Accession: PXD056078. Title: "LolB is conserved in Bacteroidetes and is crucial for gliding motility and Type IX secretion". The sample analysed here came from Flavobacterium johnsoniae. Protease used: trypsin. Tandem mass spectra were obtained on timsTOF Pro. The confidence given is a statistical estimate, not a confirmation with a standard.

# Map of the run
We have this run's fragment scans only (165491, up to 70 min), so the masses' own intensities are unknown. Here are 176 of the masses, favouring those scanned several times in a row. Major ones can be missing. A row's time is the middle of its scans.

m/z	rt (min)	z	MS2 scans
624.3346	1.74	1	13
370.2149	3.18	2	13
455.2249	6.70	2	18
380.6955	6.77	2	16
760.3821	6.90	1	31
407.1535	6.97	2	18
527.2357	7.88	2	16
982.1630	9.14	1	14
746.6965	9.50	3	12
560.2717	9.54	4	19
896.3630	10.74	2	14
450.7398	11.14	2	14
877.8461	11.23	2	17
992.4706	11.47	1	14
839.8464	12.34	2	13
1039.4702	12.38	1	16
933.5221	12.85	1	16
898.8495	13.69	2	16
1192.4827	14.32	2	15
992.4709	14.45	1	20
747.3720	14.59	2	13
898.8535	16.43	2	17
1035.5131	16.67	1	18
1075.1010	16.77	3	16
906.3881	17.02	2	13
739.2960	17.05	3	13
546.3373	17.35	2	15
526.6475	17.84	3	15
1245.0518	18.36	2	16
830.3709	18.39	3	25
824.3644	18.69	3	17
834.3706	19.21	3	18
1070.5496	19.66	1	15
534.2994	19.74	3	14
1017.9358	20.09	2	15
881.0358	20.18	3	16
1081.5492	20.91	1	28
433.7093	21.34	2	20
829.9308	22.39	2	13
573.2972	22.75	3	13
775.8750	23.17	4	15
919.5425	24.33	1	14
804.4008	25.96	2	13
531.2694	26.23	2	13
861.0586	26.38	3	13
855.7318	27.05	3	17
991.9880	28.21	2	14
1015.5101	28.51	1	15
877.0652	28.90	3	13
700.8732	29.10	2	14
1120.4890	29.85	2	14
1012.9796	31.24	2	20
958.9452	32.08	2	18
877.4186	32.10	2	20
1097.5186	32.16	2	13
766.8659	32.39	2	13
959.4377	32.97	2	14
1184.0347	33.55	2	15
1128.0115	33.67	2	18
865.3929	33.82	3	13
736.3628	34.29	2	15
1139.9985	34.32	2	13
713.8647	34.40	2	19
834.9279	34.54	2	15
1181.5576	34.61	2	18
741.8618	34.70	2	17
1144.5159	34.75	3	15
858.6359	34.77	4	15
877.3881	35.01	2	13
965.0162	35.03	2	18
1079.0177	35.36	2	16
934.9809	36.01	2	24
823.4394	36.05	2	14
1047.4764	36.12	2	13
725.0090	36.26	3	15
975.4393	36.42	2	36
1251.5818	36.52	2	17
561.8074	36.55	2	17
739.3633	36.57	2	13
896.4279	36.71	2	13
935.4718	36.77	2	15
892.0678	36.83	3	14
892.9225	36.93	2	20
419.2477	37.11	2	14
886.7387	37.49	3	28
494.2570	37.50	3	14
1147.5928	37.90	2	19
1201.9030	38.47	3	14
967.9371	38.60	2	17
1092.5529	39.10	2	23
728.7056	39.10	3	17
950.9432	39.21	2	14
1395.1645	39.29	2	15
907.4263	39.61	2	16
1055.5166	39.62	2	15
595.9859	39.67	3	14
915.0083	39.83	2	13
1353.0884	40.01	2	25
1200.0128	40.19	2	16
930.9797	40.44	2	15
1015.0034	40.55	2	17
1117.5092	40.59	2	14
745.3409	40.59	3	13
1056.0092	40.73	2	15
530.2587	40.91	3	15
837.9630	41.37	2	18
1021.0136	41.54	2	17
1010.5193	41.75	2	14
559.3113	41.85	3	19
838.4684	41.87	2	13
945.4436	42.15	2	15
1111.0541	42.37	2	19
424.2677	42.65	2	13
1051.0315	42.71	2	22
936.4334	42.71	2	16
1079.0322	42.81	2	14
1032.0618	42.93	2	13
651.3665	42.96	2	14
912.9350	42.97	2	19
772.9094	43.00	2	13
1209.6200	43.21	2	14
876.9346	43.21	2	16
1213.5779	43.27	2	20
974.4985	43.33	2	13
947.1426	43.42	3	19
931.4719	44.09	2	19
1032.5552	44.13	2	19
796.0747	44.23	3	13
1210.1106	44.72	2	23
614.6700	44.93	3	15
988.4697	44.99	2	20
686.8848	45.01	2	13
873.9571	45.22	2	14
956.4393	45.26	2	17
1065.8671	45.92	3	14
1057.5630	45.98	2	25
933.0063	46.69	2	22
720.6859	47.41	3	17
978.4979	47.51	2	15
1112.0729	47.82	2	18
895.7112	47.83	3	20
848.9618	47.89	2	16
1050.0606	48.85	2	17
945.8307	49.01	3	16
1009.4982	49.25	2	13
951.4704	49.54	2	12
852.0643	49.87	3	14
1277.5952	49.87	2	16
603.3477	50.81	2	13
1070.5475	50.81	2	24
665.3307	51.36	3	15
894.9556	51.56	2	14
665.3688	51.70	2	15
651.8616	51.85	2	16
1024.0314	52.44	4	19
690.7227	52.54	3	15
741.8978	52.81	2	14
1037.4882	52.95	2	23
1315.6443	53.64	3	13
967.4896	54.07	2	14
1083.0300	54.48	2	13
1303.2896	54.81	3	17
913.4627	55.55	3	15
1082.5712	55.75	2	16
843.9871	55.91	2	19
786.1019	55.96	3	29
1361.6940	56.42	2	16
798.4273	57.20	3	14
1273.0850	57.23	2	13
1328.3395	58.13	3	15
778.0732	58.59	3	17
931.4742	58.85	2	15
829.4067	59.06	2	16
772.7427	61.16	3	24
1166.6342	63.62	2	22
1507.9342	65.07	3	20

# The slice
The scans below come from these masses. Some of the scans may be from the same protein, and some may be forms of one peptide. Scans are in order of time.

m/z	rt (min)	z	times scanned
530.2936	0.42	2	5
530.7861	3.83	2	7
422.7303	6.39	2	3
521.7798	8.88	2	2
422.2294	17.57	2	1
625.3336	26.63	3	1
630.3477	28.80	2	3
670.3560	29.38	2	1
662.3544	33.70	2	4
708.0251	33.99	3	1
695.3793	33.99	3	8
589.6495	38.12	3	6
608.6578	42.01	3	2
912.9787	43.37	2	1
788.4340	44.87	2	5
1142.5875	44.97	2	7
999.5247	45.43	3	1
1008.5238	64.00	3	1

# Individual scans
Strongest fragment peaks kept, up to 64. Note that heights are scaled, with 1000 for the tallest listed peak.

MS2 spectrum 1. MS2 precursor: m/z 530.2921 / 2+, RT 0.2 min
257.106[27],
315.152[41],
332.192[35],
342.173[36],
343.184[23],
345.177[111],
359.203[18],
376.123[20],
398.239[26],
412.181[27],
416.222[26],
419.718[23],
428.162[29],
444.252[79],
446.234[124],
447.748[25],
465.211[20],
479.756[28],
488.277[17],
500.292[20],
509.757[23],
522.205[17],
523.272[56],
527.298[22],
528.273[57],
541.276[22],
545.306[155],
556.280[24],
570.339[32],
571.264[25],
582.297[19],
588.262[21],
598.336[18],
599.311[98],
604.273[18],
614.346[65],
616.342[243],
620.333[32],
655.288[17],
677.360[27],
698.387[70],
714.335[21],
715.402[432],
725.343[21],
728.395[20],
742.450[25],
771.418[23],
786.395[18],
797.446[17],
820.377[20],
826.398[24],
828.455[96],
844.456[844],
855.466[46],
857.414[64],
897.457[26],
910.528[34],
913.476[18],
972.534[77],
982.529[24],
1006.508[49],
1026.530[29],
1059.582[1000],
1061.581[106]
Hits:
  SKEVAVNGQK - 99%
Annotation: 332.192 = y3; 345.177 = b3; 444.252 = b4; 446.234 = y4; 528.273 = y5-NH3; 545.306 = y5; 599.311 = y6-NH3; 614.346 = b6; 616.342 = y6; 698.387 = y7-NH3; 715.402 = y7; 728.395 = b7; 844.456 = y8; 913.476 = b9; 972.534 = y9; 1059.582 = parent

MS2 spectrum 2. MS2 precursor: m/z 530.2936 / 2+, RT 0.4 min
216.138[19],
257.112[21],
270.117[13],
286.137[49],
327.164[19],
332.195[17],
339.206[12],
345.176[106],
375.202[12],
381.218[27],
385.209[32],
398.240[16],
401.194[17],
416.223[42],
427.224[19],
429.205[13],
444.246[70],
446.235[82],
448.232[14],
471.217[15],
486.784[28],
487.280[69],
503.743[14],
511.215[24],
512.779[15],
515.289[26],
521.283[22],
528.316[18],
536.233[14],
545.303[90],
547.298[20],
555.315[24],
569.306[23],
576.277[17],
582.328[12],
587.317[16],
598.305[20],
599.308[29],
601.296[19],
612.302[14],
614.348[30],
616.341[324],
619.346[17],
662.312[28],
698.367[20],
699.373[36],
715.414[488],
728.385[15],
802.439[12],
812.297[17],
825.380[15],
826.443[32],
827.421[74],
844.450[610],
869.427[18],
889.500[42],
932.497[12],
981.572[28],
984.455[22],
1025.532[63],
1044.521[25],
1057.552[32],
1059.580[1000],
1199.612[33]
The same precursor as scan 1 and at about the same time. Recurring here: scan 1's b6, b7, y3, y4, y5, y6, y7 and y8.
Hits:
  SKEVAVNGQK - 99%
Annotation: 216.138 = b2; 327.164 = b3-H2O; 332.195 = y3; 345.176 = b3; 427.224 = b4-NH3; 429.205 = y4-NH3; 444.246 = b4; 446.235 = y4; 448.232 = b9-H2O++; 486.784 = y9++; 515.289 = b5; 521.283 = parent-H2O++; 545.303 = y5; 599.308 = y6-NH3; 614.348 = b6; 616.341 = y6; 715.414 = y7; 728.385 = b7; 826.443 = y8-H2O; 827.421 = y8-NH3; 844.450 = y8; 1059.580 = parent

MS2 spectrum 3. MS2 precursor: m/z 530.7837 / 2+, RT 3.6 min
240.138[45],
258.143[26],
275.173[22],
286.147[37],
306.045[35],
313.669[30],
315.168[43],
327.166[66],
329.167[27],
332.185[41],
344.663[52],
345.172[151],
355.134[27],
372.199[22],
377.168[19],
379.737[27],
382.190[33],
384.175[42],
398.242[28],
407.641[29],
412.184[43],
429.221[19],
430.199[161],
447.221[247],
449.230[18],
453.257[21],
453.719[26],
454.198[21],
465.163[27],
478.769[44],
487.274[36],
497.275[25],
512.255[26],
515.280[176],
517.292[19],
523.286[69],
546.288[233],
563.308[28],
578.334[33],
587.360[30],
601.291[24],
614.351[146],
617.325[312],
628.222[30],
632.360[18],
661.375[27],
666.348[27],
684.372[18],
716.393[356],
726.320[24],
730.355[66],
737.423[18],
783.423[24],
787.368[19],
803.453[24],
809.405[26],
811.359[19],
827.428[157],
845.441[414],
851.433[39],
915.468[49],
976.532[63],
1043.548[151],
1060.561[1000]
Against scan 2, the neutral mass is about 0.98 Da heavier. The peaks in common include that scan's b3, b5 and b6. Shifted by that mass: that scan's y4 to 447.221, y5 to 546.288, y6 to 617.325, y7 to 716.393, y8 to 845.441.
Hits:
  SKEVAVN[Deamidated]GQK - 85%
  SKEVAVNGQ[Deamidated]K - 5%
Positional isomers that this scan does not fully resolve.
Annotation (first sequence): 258.143 = b5++; 275.173 = y2; 315.168 = y3-NH3; 327.166 = b3-H2O; 345.172 = b3; 430.199 = y4-NH3; 447.221 = y4; 487.274 = y9++; 497.275 = b5-H2O; 515.280 = b5; 546.288 = y5; 614.351 = b6; 617.325 = y6; 716.393 = y7; 827.428 = y8-H2O; 845.441 = y8; 1060.561 = parent

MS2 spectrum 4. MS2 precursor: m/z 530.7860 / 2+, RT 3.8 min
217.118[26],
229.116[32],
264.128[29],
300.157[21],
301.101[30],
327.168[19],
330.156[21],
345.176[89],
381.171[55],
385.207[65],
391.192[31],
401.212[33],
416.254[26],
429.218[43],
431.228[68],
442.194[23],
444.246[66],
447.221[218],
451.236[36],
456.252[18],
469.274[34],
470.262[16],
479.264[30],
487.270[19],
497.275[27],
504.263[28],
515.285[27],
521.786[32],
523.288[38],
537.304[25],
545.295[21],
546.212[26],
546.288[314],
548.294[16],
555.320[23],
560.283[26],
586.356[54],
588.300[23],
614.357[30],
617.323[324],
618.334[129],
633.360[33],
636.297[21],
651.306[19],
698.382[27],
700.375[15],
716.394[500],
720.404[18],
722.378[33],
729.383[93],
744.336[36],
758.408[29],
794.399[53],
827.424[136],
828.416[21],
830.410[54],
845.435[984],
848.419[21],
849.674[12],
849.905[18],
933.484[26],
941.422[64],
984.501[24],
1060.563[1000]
The same precursor as scan 3 and at about the same time. Recurring here: scan 3's b5, b6, y4, y5, y6, y7, y8 and y9++.
Hits:
  SKEVAVN[Deamidated]GQK - 98%
Annotation: 300.157 = int EVA; 327.168 = b3-H2O; 345.176 = b3; 385.207 = int VAVN[Deamidated]; 416.254 = a4; 444.246 = b4; 447.221 = y4; 487.270 = y9++; 497.275 = b5-H2O; 515.285 = b5; 521.786 = parent-H2O++; 546.288 = y5; 586.356 = a6; 614.357 = b6; 617.323 = y6; 716.394 = y7; 729.383 = b7; 827.424 = y8-H2O; 828.416 = y8-NH3; 845.435 = y8; 1060.563 = parent

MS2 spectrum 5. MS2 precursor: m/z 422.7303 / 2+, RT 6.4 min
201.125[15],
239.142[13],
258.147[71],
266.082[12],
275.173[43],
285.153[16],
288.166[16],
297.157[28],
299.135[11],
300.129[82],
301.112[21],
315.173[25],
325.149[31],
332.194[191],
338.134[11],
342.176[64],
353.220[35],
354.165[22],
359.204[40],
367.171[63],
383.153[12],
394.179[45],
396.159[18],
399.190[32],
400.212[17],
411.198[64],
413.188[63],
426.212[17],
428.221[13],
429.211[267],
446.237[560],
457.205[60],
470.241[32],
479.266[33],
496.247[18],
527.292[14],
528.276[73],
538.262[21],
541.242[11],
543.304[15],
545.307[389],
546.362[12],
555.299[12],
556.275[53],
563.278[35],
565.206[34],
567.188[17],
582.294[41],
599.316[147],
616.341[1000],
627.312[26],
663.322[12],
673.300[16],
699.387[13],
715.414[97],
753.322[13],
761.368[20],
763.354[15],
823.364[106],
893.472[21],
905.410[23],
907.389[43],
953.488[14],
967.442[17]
Against scan 1, the neutral mass is about 215.12 Da lighter. Recurring here: scan 1's y3, y4, y5, y6 and y7.
Hits:
  EVAVNGQK - 99%
Annotation: 201.125 = a2; 258.147 = y2-NH3; 275.173 = y2; 300.129 = int NGQ; 332.194 = y3; 342.176 = int AVNG; 429.211 = y4-NH3; 446.237 = y4; 496.247 = b5-NH3; 528.276 = y5-NH3; 545.307 = y5; 599.316 = y6-NH3; 616.341 = y6; 715.414 = y7

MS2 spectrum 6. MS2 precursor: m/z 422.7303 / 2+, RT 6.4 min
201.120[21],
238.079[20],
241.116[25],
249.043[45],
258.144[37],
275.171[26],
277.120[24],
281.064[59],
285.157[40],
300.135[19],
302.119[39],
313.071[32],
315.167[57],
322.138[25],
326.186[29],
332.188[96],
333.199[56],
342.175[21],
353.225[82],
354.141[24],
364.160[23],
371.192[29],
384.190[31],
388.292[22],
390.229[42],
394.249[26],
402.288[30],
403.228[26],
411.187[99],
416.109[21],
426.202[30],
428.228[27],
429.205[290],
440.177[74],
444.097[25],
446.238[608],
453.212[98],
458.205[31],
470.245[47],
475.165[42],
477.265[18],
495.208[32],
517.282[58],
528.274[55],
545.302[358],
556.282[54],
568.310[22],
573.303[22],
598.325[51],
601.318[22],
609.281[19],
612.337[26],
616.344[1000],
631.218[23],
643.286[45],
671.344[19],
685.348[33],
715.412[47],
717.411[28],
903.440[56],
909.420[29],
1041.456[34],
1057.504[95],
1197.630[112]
Same precursor as scan 5 and at about the same time. The peaks in common include scan 5's y2, y3, y4, y5, y6 and y7.
Hits:
  EVAVNGQK - 99%
Annotation: 201.120 = a2; 258.144 = y2-NH3; 275.171 = y2; 285.157 = int AVN; 315.167 = y3-NH3; 332.188 = y3; 342.175 = int AVNG; 428.228 = y4-H2O; 429.205 = y4-NH3; 446.238 = y4; 528.274 = y5-NH3; 545.302 = y5; 616.344 = y6; 715.412 = y7

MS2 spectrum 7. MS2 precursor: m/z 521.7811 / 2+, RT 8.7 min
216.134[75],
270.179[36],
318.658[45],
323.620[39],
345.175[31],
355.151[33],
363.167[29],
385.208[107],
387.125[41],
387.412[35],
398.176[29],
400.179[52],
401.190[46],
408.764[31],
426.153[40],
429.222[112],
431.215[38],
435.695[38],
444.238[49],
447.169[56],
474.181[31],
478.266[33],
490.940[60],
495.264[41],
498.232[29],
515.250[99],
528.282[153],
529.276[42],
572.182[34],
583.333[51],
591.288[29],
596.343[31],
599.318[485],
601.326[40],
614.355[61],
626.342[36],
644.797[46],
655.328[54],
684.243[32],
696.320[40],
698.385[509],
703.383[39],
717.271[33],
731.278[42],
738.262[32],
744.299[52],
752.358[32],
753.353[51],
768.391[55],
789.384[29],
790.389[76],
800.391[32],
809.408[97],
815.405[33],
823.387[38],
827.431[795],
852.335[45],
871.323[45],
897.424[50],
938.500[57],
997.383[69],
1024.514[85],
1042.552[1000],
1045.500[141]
Against scan 1, this peptide measures about 17.02 Da lighter. Recurring here: scan 1's b3 and b6. Moved by the same mass: scan 1's y5 to 528.282, y6 to 599.318, y7 to 698.385, y8 to 827.431.
Hits:
  SKEVAVN[Ammonia-loss]GQK - 65%
  SKEVAVNGQ[Ammonia-loss]K - 5%
  another sequence or form - 30%
Positional isomers that this scan does not fully resolve.
Annotation (first sequence): 216.134 = b2; 345.175 = b3; 444.238 = b4; 478.266 = y9++; 528.282 = y5; 596.343 = b6-H2O; 599.318 = y6; 614.355 = b6; 698.385 = y7; 768.391 = b8; 809.408 = y8-H2O; 827.431 = y8; 938.500 = y9-NH3; 1042.552 = parent

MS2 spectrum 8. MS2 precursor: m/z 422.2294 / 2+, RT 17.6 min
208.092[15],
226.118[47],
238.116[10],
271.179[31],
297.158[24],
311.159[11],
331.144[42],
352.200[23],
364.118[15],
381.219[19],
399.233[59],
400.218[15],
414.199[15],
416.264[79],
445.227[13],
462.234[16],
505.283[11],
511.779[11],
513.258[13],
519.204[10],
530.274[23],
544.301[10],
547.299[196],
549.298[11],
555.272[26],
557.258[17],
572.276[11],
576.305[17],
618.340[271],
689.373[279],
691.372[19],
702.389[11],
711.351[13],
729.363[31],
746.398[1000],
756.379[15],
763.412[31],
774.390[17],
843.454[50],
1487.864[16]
Hits:
  PGAAMQIR - 99%
Annotation: 226.118 = b3; 271.179 = y2-NH3; 297.158 = b4; 331.144 = int AMQ; 399.233 = y3-NH3; 416.264 = y3; 530.274 = y4-NH3; 547.299 = y4; 618.340 = y5; 689.373 = y6; 729.363 = y7-NH3; 746.398 = y7; 843.454 = parent

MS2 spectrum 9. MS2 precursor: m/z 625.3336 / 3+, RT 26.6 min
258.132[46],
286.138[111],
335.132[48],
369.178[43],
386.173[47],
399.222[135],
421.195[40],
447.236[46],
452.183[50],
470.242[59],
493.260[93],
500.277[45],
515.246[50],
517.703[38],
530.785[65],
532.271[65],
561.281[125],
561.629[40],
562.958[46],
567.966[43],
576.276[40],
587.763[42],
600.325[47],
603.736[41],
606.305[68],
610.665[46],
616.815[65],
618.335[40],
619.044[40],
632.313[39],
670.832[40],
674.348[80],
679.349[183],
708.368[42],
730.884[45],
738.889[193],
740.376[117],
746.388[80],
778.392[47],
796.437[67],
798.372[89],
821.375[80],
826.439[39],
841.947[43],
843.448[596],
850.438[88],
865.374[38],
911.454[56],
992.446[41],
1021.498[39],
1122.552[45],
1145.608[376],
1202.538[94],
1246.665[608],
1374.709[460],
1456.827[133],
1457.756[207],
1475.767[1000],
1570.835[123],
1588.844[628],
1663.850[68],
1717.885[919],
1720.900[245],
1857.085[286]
Hits:
  GVELTQTSSKPGAAMQIR - 99%
Annotation: 286.138 = b3; 399.222 = b4; 500.277 = b5; 618.335 = y5; 679.349 = y13-NH3++; 746.388 = y7; 843.448 = y8; 850.438 = b17++; 1145.608 = y11; 1246.665 = y12; 1374.709 = y13; 1457.756 = y14-H2O; 1475.767 = y14; 1570.835 = y15-H2O; 1588.844 = y15; 1717.885 = y16

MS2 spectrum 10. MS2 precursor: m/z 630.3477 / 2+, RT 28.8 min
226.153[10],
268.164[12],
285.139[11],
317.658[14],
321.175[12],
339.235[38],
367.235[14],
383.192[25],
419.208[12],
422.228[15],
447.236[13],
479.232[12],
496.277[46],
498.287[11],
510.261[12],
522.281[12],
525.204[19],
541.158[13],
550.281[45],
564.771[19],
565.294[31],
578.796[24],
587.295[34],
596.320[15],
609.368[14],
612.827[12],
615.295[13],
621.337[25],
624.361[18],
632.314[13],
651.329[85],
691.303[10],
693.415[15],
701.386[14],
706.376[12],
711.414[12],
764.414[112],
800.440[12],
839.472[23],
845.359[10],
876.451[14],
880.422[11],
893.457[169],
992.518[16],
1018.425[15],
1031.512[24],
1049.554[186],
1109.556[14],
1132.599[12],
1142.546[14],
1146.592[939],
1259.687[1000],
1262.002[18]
Hits:
  LPGVELTQTSSK - 99%
Annotation: 268.164 = b3; 317.658 = y6-NH3++; 321.175 = y3; 367.235 = b4; 383.192 = int PGVE; 422.228 = y4; 447.236 = y8++; 496.277 = b5; 550.281 = y5; 565.294 = y11-NH3++; 609.368 = b6; 621.337 = parent-H2O++; 651.329 = y6; 764.414 = y7; 893.457 = y8; 992.518 = y9; 1049.554 = y10; 1146.592 = y11; 1259.687 = parent

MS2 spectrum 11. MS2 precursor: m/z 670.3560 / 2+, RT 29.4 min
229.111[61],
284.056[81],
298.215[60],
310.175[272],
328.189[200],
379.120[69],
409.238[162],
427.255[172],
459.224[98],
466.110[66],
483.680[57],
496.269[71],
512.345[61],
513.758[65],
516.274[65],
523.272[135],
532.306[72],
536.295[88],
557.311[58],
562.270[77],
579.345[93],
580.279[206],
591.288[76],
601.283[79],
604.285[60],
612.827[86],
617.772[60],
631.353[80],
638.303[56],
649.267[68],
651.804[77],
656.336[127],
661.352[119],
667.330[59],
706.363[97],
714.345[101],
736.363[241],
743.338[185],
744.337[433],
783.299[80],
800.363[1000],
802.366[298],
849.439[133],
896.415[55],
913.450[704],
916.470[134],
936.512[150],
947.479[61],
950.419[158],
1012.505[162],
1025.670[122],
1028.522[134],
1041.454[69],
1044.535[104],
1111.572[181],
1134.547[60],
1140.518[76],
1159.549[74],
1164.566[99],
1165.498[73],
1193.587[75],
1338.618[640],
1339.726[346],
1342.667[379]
Hits:
  EVVVIGYGTQM[Oxidation]K - 99%
Annotation: 298.215 = int VVV; 310.175 = b3-H2O; 328.189 = b3; 409.238 = b4-H2O; 427.255 = b4; 516.274 = y5-CH4SO; 562.270 = y5-H2O; 579.345 = b6-H2O; 580.279 = y5; 661.352 = parent-H2O++; 736.363 = y7-CH4SO; 743.338 = y6; 800.363 = y7; 896.415 = y8-NH3; 913.450 = y8; 1012.505 = y9; 1028.522 = b10-H2O; 1111.572 = y10; 1193.587 = b11

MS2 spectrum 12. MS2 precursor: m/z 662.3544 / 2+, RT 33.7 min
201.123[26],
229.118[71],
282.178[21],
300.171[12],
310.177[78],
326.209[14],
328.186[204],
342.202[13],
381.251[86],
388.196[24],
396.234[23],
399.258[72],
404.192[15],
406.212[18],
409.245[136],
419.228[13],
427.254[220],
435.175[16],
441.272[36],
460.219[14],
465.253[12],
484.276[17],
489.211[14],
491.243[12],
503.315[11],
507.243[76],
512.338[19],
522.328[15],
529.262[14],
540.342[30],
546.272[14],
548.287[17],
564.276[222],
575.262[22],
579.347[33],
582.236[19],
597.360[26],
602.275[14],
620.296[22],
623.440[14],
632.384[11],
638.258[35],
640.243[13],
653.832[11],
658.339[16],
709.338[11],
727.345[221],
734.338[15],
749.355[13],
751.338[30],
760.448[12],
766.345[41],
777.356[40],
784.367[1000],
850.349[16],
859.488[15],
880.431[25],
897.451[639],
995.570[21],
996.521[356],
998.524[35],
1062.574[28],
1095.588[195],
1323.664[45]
Against scan 11, this peptide measures about 16.00 Da lighter. The peaks in common include that scan's b3 and b4. Shifted by that mass: that scan's y5 to 564.276, y6 to 727.345, y7 to 784.367, y8 to 897.451, y9 to 996.521.
Hits:
  EVVVIGYGTQMK - 99%
Annotation: 201.123 = a2; 229.118 = b2; 310.177 = b3-H2O; 328.186 = b3; 399.258 = a4; 406.212 = y3; 409.245 = b4-H2O; 427.254 = b4; 522.328 = b5-H2O; 540.342 = b5; 546.272 = y5-H2O; 564.276 = y5; 579.347 = b6-H2O; 597.360 = b6; 653.832 = parent-NH3++; 709.338 = y6-H2O; 727.345 = y6; 784.367 = y7; 880.431 = y8-NH3; 897.451 = y8; 996.521 = y9; 1095.588 = y10

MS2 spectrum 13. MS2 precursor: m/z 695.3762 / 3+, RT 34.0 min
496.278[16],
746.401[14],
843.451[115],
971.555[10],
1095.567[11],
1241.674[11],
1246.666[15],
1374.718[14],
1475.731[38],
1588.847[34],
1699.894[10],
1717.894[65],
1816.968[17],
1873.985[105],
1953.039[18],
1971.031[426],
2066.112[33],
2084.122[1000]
Relative to scan 9, this peptide measures about 210.13 Da heavier. Shared peaks include scan 9's y7, y8, y12, y13, y15 and y16. Moved by the same mass: scan 9's b3 to 496.278 (b5 here).
Hits:
  LPGVELTQTSSKPGAAMQIR - 99%
Annotation: 496.278 = b5; 746.401 = y7; 843.451 = y8; 971.555 = y9; 1095.567 = b11-H2O; 1241.674 = b12; 1246.666 = y12; 1374.718 = y13; 1588.847 = y15; 1699.894 = y16-H2O; 1717.894 = y16; 1816.968 = y17; 1873.985 = y18; 1953.039 = y19-H2O; 1971.031 = y19; 2084.122 = parent

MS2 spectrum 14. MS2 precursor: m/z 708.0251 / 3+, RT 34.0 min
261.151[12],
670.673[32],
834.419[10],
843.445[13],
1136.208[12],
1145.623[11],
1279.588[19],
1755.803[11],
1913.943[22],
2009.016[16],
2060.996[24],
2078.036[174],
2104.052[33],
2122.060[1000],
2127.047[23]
Hits:
  LPGVELTQTSSKPGAAMQIR + a calcium ion in place of two protons (+37.947 Da) (site open) - 40%
  another sequence or form - 60%
Annotation: 843.445 = y8; 1145.623 = y11; 1755.803 = y16; 2009.016 = y19; 2122.060 = parent

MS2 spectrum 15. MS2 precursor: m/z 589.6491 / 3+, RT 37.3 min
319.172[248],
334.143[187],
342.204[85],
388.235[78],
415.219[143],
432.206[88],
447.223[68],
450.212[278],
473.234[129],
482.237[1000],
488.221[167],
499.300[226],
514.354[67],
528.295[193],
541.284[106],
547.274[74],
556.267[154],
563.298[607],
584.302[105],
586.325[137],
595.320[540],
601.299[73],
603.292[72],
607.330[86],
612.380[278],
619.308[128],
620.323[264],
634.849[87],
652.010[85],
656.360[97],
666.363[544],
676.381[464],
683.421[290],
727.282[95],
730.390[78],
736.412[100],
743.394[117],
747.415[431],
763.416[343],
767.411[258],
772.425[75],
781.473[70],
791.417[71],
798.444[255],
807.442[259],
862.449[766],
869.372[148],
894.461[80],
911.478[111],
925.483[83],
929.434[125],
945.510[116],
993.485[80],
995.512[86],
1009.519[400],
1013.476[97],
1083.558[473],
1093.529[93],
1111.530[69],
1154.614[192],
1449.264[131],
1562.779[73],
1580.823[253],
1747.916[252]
Hits:
  SVDILKDASATAIYGSR - 99%
Annotation: 319.172 = y3; 342.204 = int DIL; 415.219 = b4; 482.237 = y4; 528.295 = b5; 547.274 = y11-H2O++; 556.267 = y11++; 595.320 = y5; 620.323 = y12++; 634.849 = b13-NH3++; 666.363 = y6; 767.411 = y7; 911.478 = b9-H2O; 925.483 = y9; 1083.558 = b11-H2O; 1093.529 = y11-H2O; 1111.530 = y11; 1154.614 = b12-H2O; 1580.823 = y15

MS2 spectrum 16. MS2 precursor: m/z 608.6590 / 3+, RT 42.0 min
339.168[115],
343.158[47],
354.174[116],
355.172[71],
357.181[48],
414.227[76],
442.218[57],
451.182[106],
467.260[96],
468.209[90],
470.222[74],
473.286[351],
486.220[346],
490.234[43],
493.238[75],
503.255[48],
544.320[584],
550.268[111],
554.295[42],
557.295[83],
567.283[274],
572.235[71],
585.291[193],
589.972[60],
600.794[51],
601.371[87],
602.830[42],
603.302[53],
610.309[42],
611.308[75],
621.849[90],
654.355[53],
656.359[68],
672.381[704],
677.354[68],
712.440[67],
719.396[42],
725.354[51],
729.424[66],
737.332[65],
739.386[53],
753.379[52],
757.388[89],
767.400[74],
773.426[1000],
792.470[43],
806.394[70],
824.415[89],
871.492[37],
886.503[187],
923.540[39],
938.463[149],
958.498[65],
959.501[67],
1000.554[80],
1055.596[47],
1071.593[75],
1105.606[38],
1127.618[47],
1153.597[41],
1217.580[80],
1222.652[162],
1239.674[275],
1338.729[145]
Hits:
  ELNEVPAANITQALQGR - 99%
Annotation: 339.168 = b3-H2O; 357.181 = b3; 467.260 = int PAANI; 468.209 = b4-H2O; 473.286 = y4; 486.220 = b4; 544.320 = y5; 557.295 = a5; 567.283 = b5-H2O; 585.291 = b5; 672.381 = y6; 753.379 = b7; 773.426 = y7; 806.394 = b8-H2O; 824.415 = b8; 886.503 = y8; 938.463 = b9; 1000.554 = y9; 1071.593 = y10; 1222.652 = y12-NH3; 1239.674 = y12

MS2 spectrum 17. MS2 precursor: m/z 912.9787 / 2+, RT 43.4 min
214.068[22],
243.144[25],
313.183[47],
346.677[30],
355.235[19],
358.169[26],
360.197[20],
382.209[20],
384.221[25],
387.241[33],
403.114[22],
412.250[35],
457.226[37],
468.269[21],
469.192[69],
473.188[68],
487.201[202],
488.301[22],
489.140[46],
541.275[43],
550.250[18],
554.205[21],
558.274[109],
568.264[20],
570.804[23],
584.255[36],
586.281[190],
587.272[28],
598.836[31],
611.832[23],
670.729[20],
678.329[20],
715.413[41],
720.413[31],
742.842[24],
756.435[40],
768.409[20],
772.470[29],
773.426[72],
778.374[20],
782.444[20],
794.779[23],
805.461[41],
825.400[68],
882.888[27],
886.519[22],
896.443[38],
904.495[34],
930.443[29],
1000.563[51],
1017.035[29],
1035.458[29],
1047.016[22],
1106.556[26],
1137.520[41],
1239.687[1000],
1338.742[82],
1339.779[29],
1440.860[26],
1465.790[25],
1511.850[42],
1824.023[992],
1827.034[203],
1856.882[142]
Compared with scan 16, the neutral mass is about 0.99 Da heavier. Shared peaks include scan 16's y7, y8, y9 and y12. Moved by the same mass: that scan's b4 to 487.201, b5 to 586.281, b8 to 825.400.
Hits:
  ELN[Deamidated]EVPAANITQALQGR - 85%
  another sequence or form - 15%
Annotation: 360.197 = y3; 469.192 = b4-H2O; 487.201 = b4; 558.274 = a5; 568.264 = b5-H2O; 586.281 = b5; 611.832 = y12-NH3++; 773.426 = y7; 825.400 = b8; 886.519 = y8; 1000.563 = y9; 1239.687 = y12; 1338.742 = y13

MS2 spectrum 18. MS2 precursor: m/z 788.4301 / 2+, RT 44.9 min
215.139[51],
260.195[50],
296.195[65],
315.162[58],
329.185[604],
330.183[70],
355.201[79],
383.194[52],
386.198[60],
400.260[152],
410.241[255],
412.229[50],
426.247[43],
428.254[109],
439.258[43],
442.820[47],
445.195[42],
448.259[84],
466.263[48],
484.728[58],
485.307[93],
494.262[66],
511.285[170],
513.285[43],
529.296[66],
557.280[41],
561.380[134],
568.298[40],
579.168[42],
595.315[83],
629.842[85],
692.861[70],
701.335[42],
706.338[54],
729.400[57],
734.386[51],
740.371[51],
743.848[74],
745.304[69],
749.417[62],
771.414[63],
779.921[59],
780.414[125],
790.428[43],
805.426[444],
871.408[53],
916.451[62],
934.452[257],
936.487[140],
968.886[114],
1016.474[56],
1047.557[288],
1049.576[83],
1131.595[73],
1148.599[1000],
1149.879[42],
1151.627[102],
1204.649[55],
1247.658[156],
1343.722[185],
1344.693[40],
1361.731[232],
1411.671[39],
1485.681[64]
Hits:
  TINVTLEEDLSTLK - 90%
Annotation: 215.139 = b2; 260.195 = y2; 329.185 = b3; 410.241 = b4-H2O; 428.254 = b4; 511.285 = b5-H2O; 529.296 = b5; 729.400 = y13-NH3++; 771.414 = b7; 779.921 = parent-NH3++; 805.426 = y7; 916.451 = y8-H2O; 1047.557 = y9; 1131.595 = y10-NH3; 1148.599 = y10; 1247.658 = y11; 1343.722 = y12-H2O; 1344.693 = y12-NH3; 1361.731 = y12

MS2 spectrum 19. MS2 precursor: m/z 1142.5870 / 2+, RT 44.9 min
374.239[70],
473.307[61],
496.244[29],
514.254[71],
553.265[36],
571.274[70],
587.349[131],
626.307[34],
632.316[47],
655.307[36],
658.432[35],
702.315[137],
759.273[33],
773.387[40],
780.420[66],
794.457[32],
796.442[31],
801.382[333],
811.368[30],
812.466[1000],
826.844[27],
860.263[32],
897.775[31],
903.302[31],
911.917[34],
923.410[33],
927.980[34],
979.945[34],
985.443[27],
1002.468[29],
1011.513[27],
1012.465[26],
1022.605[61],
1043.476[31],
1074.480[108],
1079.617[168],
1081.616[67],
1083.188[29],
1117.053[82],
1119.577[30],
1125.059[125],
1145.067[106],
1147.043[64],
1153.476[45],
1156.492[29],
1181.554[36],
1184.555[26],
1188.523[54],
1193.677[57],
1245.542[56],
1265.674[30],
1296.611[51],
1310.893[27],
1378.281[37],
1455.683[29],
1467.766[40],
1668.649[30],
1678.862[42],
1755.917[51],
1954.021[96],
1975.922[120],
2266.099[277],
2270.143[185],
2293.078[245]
Hits:
  QTTVTGMVSDANGPIPGANVNLK - 90%
Annotation: 374.239 = y3; 473.307 = y4; 514.254 = b5-NH3; 571.274 = b6-NH3; 587.349 = y5; 702.315 = b7-NH3; 801.382 = b8-NH3; 812.466 = y8; 927.980 = y19++; 1002.468 = b10-H2O; 1022.605 = y10; 1074.480 = b11-NH3; 1079.617 = y11; 1188.523 = b12-NH3; 1193.677 = y12; 1245.542 = b13-NH3; 1455.683 = b15-NH3; 1678.862 = y17-H2O; 1954.021 = y20

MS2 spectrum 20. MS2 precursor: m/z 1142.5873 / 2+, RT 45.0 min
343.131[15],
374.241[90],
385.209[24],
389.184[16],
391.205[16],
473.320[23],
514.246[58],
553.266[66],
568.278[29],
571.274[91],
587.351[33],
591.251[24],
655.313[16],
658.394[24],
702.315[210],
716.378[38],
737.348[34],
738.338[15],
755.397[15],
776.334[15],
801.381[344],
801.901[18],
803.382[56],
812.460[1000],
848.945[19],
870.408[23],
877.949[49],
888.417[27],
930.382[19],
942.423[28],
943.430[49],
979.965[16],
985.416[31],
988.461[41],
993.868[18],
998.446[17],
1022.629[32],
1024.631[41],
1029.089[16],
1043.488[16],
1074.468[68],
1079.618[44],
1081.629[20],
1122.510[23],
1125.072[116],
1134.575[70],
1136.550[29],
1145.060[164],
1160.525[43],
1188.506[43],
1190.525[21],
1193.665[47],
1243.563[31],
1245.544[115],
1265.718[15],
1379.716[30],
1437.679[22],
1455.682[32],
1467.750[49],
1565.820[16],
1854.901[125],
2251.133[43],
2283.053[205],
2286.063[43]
Same precursor as scan 19 and at about the same time. Shared peaks include scan 19's y3, y5, y8, y11 and y12.
Hits:
  QTTVTGMVSDANGPIPGANVNLK - 90%
Annotation: 374.241 = y3; 389.184 = int VTGM; 514.246 = b5-NH3; 571.274 = b6-NH3; 587.351 = y5; 658.394 = y6; 702.315 = b7-NH3; 801.381 = b8-NH3; 812.460 = y8; 848.945 = y17++; 888.417 = b9-NH3; 1074.468 = b11-NH3; 1079.618 = y11; 1188.506 = b12-NH3; 1193.665 = y12; 1245.544 = b13-NH3; 1379.716 = y14; 1455.682 = b15-NH3; 1565.820 = y16; 1854.901 = y19

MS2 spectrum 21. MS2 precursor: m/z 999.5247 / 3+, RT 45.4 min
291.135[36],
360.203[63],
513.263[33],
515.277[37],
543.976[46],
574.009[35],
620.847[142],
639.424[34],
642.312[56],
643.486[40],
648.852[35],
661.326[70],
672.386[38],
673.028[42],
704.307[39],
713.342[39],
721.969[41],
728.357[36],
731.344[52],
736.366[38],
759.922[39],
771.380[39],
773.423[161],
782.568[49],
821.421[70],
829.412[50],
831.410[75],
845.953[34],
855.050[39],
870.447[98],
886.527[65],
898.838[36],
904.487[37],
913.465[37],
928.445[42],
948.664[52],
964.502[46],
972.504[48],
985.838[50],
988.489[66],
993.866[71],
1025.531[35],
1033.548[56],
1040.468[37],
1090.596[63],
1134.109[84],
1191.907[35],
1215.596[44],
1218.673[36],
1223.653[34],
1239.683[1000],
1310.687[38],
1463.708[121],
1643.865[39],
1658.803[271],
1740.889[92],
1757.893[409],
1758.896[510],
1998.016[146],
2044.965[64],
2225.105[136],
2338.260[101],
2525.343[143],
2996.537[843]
Compared with scan 16, this peptide measures about 1172.60 Da heavier. Shared peaks include scan 16's y6, y7 and y12. Moved by the same mass: that scan's b4 to 1658.803 (b17 here), b5 to 1757.893 (b18 here).
Hits:
  ESVTGSVASIGGKELNEVPAANITQALQGR - 90%
Annotation: 360.203 = y3; 642.312 = b7-H2O; 672.386 = y6; 713.342 = b8-H2O; 731.344 = b8; 773.423 = y7; 870.447 = b18-H2O++; 886.527 = y8; 913.465 = b10-H2O; 988.489 = b11; 993.866 = parent-NH3+++; 1033.548 = y20++; 1218.673 = y24++; 1239.683 = y12; 1310.687 = b27-NH3++; 1658.803 = b17; 1740.889 = b18-NH3; 1757.893 = b18; 1758.896 = b18 13C

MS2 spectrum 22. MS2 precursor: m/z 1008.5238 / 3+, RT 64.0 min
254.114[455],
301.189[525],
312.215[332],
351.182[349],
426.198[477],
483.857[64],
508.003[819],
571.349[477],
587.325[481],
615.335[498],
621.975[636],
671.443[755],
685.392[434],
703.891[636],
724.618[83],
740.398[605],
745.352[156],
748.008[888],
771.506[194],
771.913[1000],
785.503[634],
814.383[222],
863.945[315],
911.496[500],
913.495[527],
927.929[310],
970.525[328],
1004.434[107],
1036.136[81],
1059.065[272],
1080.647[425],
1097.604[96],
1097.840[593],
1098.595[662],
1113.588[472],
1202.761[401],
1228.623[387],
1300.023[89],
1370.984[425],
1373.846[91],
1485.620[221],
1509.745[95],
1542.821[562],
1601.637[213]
Hits:
  SLTGSNDPLIVLDGVPFAGSIGDINPVDIK - 60%
  another sequence or form - 40%
Annotation: 571.349 = y5; 685.392 = y6; 771.913 = y15++; 913.495 = y8; 970.525 = y9; 1097.604 = b11; 1542.821 = y15

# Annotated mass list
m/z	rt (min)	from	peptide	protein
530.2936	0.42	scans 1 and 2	SKEVAVNGQK	SusC-like TonB-dependent receptor (A5FD25)
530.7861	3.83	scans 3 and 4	SKEVAVN[Deamidated]GQK	SusC-like TonB-dependent receptor (A5FD25)
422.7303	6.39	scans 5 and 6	EVAVNGQK	SusC-like TonB-dependent receptor (A5FD25)
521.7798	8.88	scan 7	SKEVAVN[Ammonia-loss]GQK (uncertain)	SusC-like TonB-dependent receptor (A5FD25), if the peptide is right
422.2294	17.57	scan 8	PGAAMQIR	SusC-like TonB-dependent receptor (A5FD25)
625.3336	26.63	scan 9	GVELTQTSSKPGAAMQIR	SusC-like TonB-dependent receptor (A5FD25)
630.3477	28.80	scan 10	LPGVELTQTSSK	SusC-like TonB-dependent receptor (A5FD25)
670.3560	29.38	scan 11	EVVVIGYGTQM[Oxidation]K	SusC-like TonB-dependent receptor (A5FD25)
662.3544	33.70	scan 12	EVVVIGYGTQMK	SusC-like TonB-dependent receptor (A5FD25)
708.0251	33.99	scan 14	LPGVELTQTSSKPGAAMQIR and a calcium ion in place of two protons (+37.947 Da), position not fixed by the fragments (only a guess)	SusC-like TonB-dependent receptor (A5FD25), if the peptide is right
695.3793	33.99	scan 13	LPGVELTQTSSKPGAAMQIR	SusC-like TonB-dependent receptor (A5FD25)
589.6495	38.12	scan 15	SVDILKDASATAIYGSR	SusC-like TonB-dependent receptor (A5FD25)
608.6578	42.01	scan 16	ELNEVPAANITQALQGR	SusC-like TonB-dependent receptor (A5FD25)
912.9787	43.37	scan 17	ELN[Deamidated]EVPAANITQALQGR	SusC-like TonB-dependent receptor (A5FD25)
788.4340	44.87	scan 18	TINVTLEEDLSTLK	SusC-like TonB-dependent receptor (A5FD25)
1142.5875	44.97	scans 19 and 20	QTTVTGMVSDANGPIPGANVNLK	SusC-like TonB-dependent receptor (A5FD25)
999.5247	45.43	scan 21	ESVTGSVASIGGKELNEVPAANITQALQGR	SusC-like TonB-dependent receptor (A5FD25)
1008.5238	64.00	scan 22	SLTGSNDPLIVLDGVPFAGSIGDINPVDIK (uncertain)	SusC-like TonB-dependent receptor (A5FD25), if the peptide is right

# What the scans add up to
- Scans 1, 2, 3, 4, 5, 6, 8, 9, 10, 11, 12, 13, 15, 16, 17, 18, 19, 20 and 21: 12 peptides of SusC-like TonB-dependent receptor (Fjoh_3882, A5FD25). These scans cover residues 32-54, 87-172 and 208-224 of its 1030 residues. Scans 7, 14 and 22 may belong here too.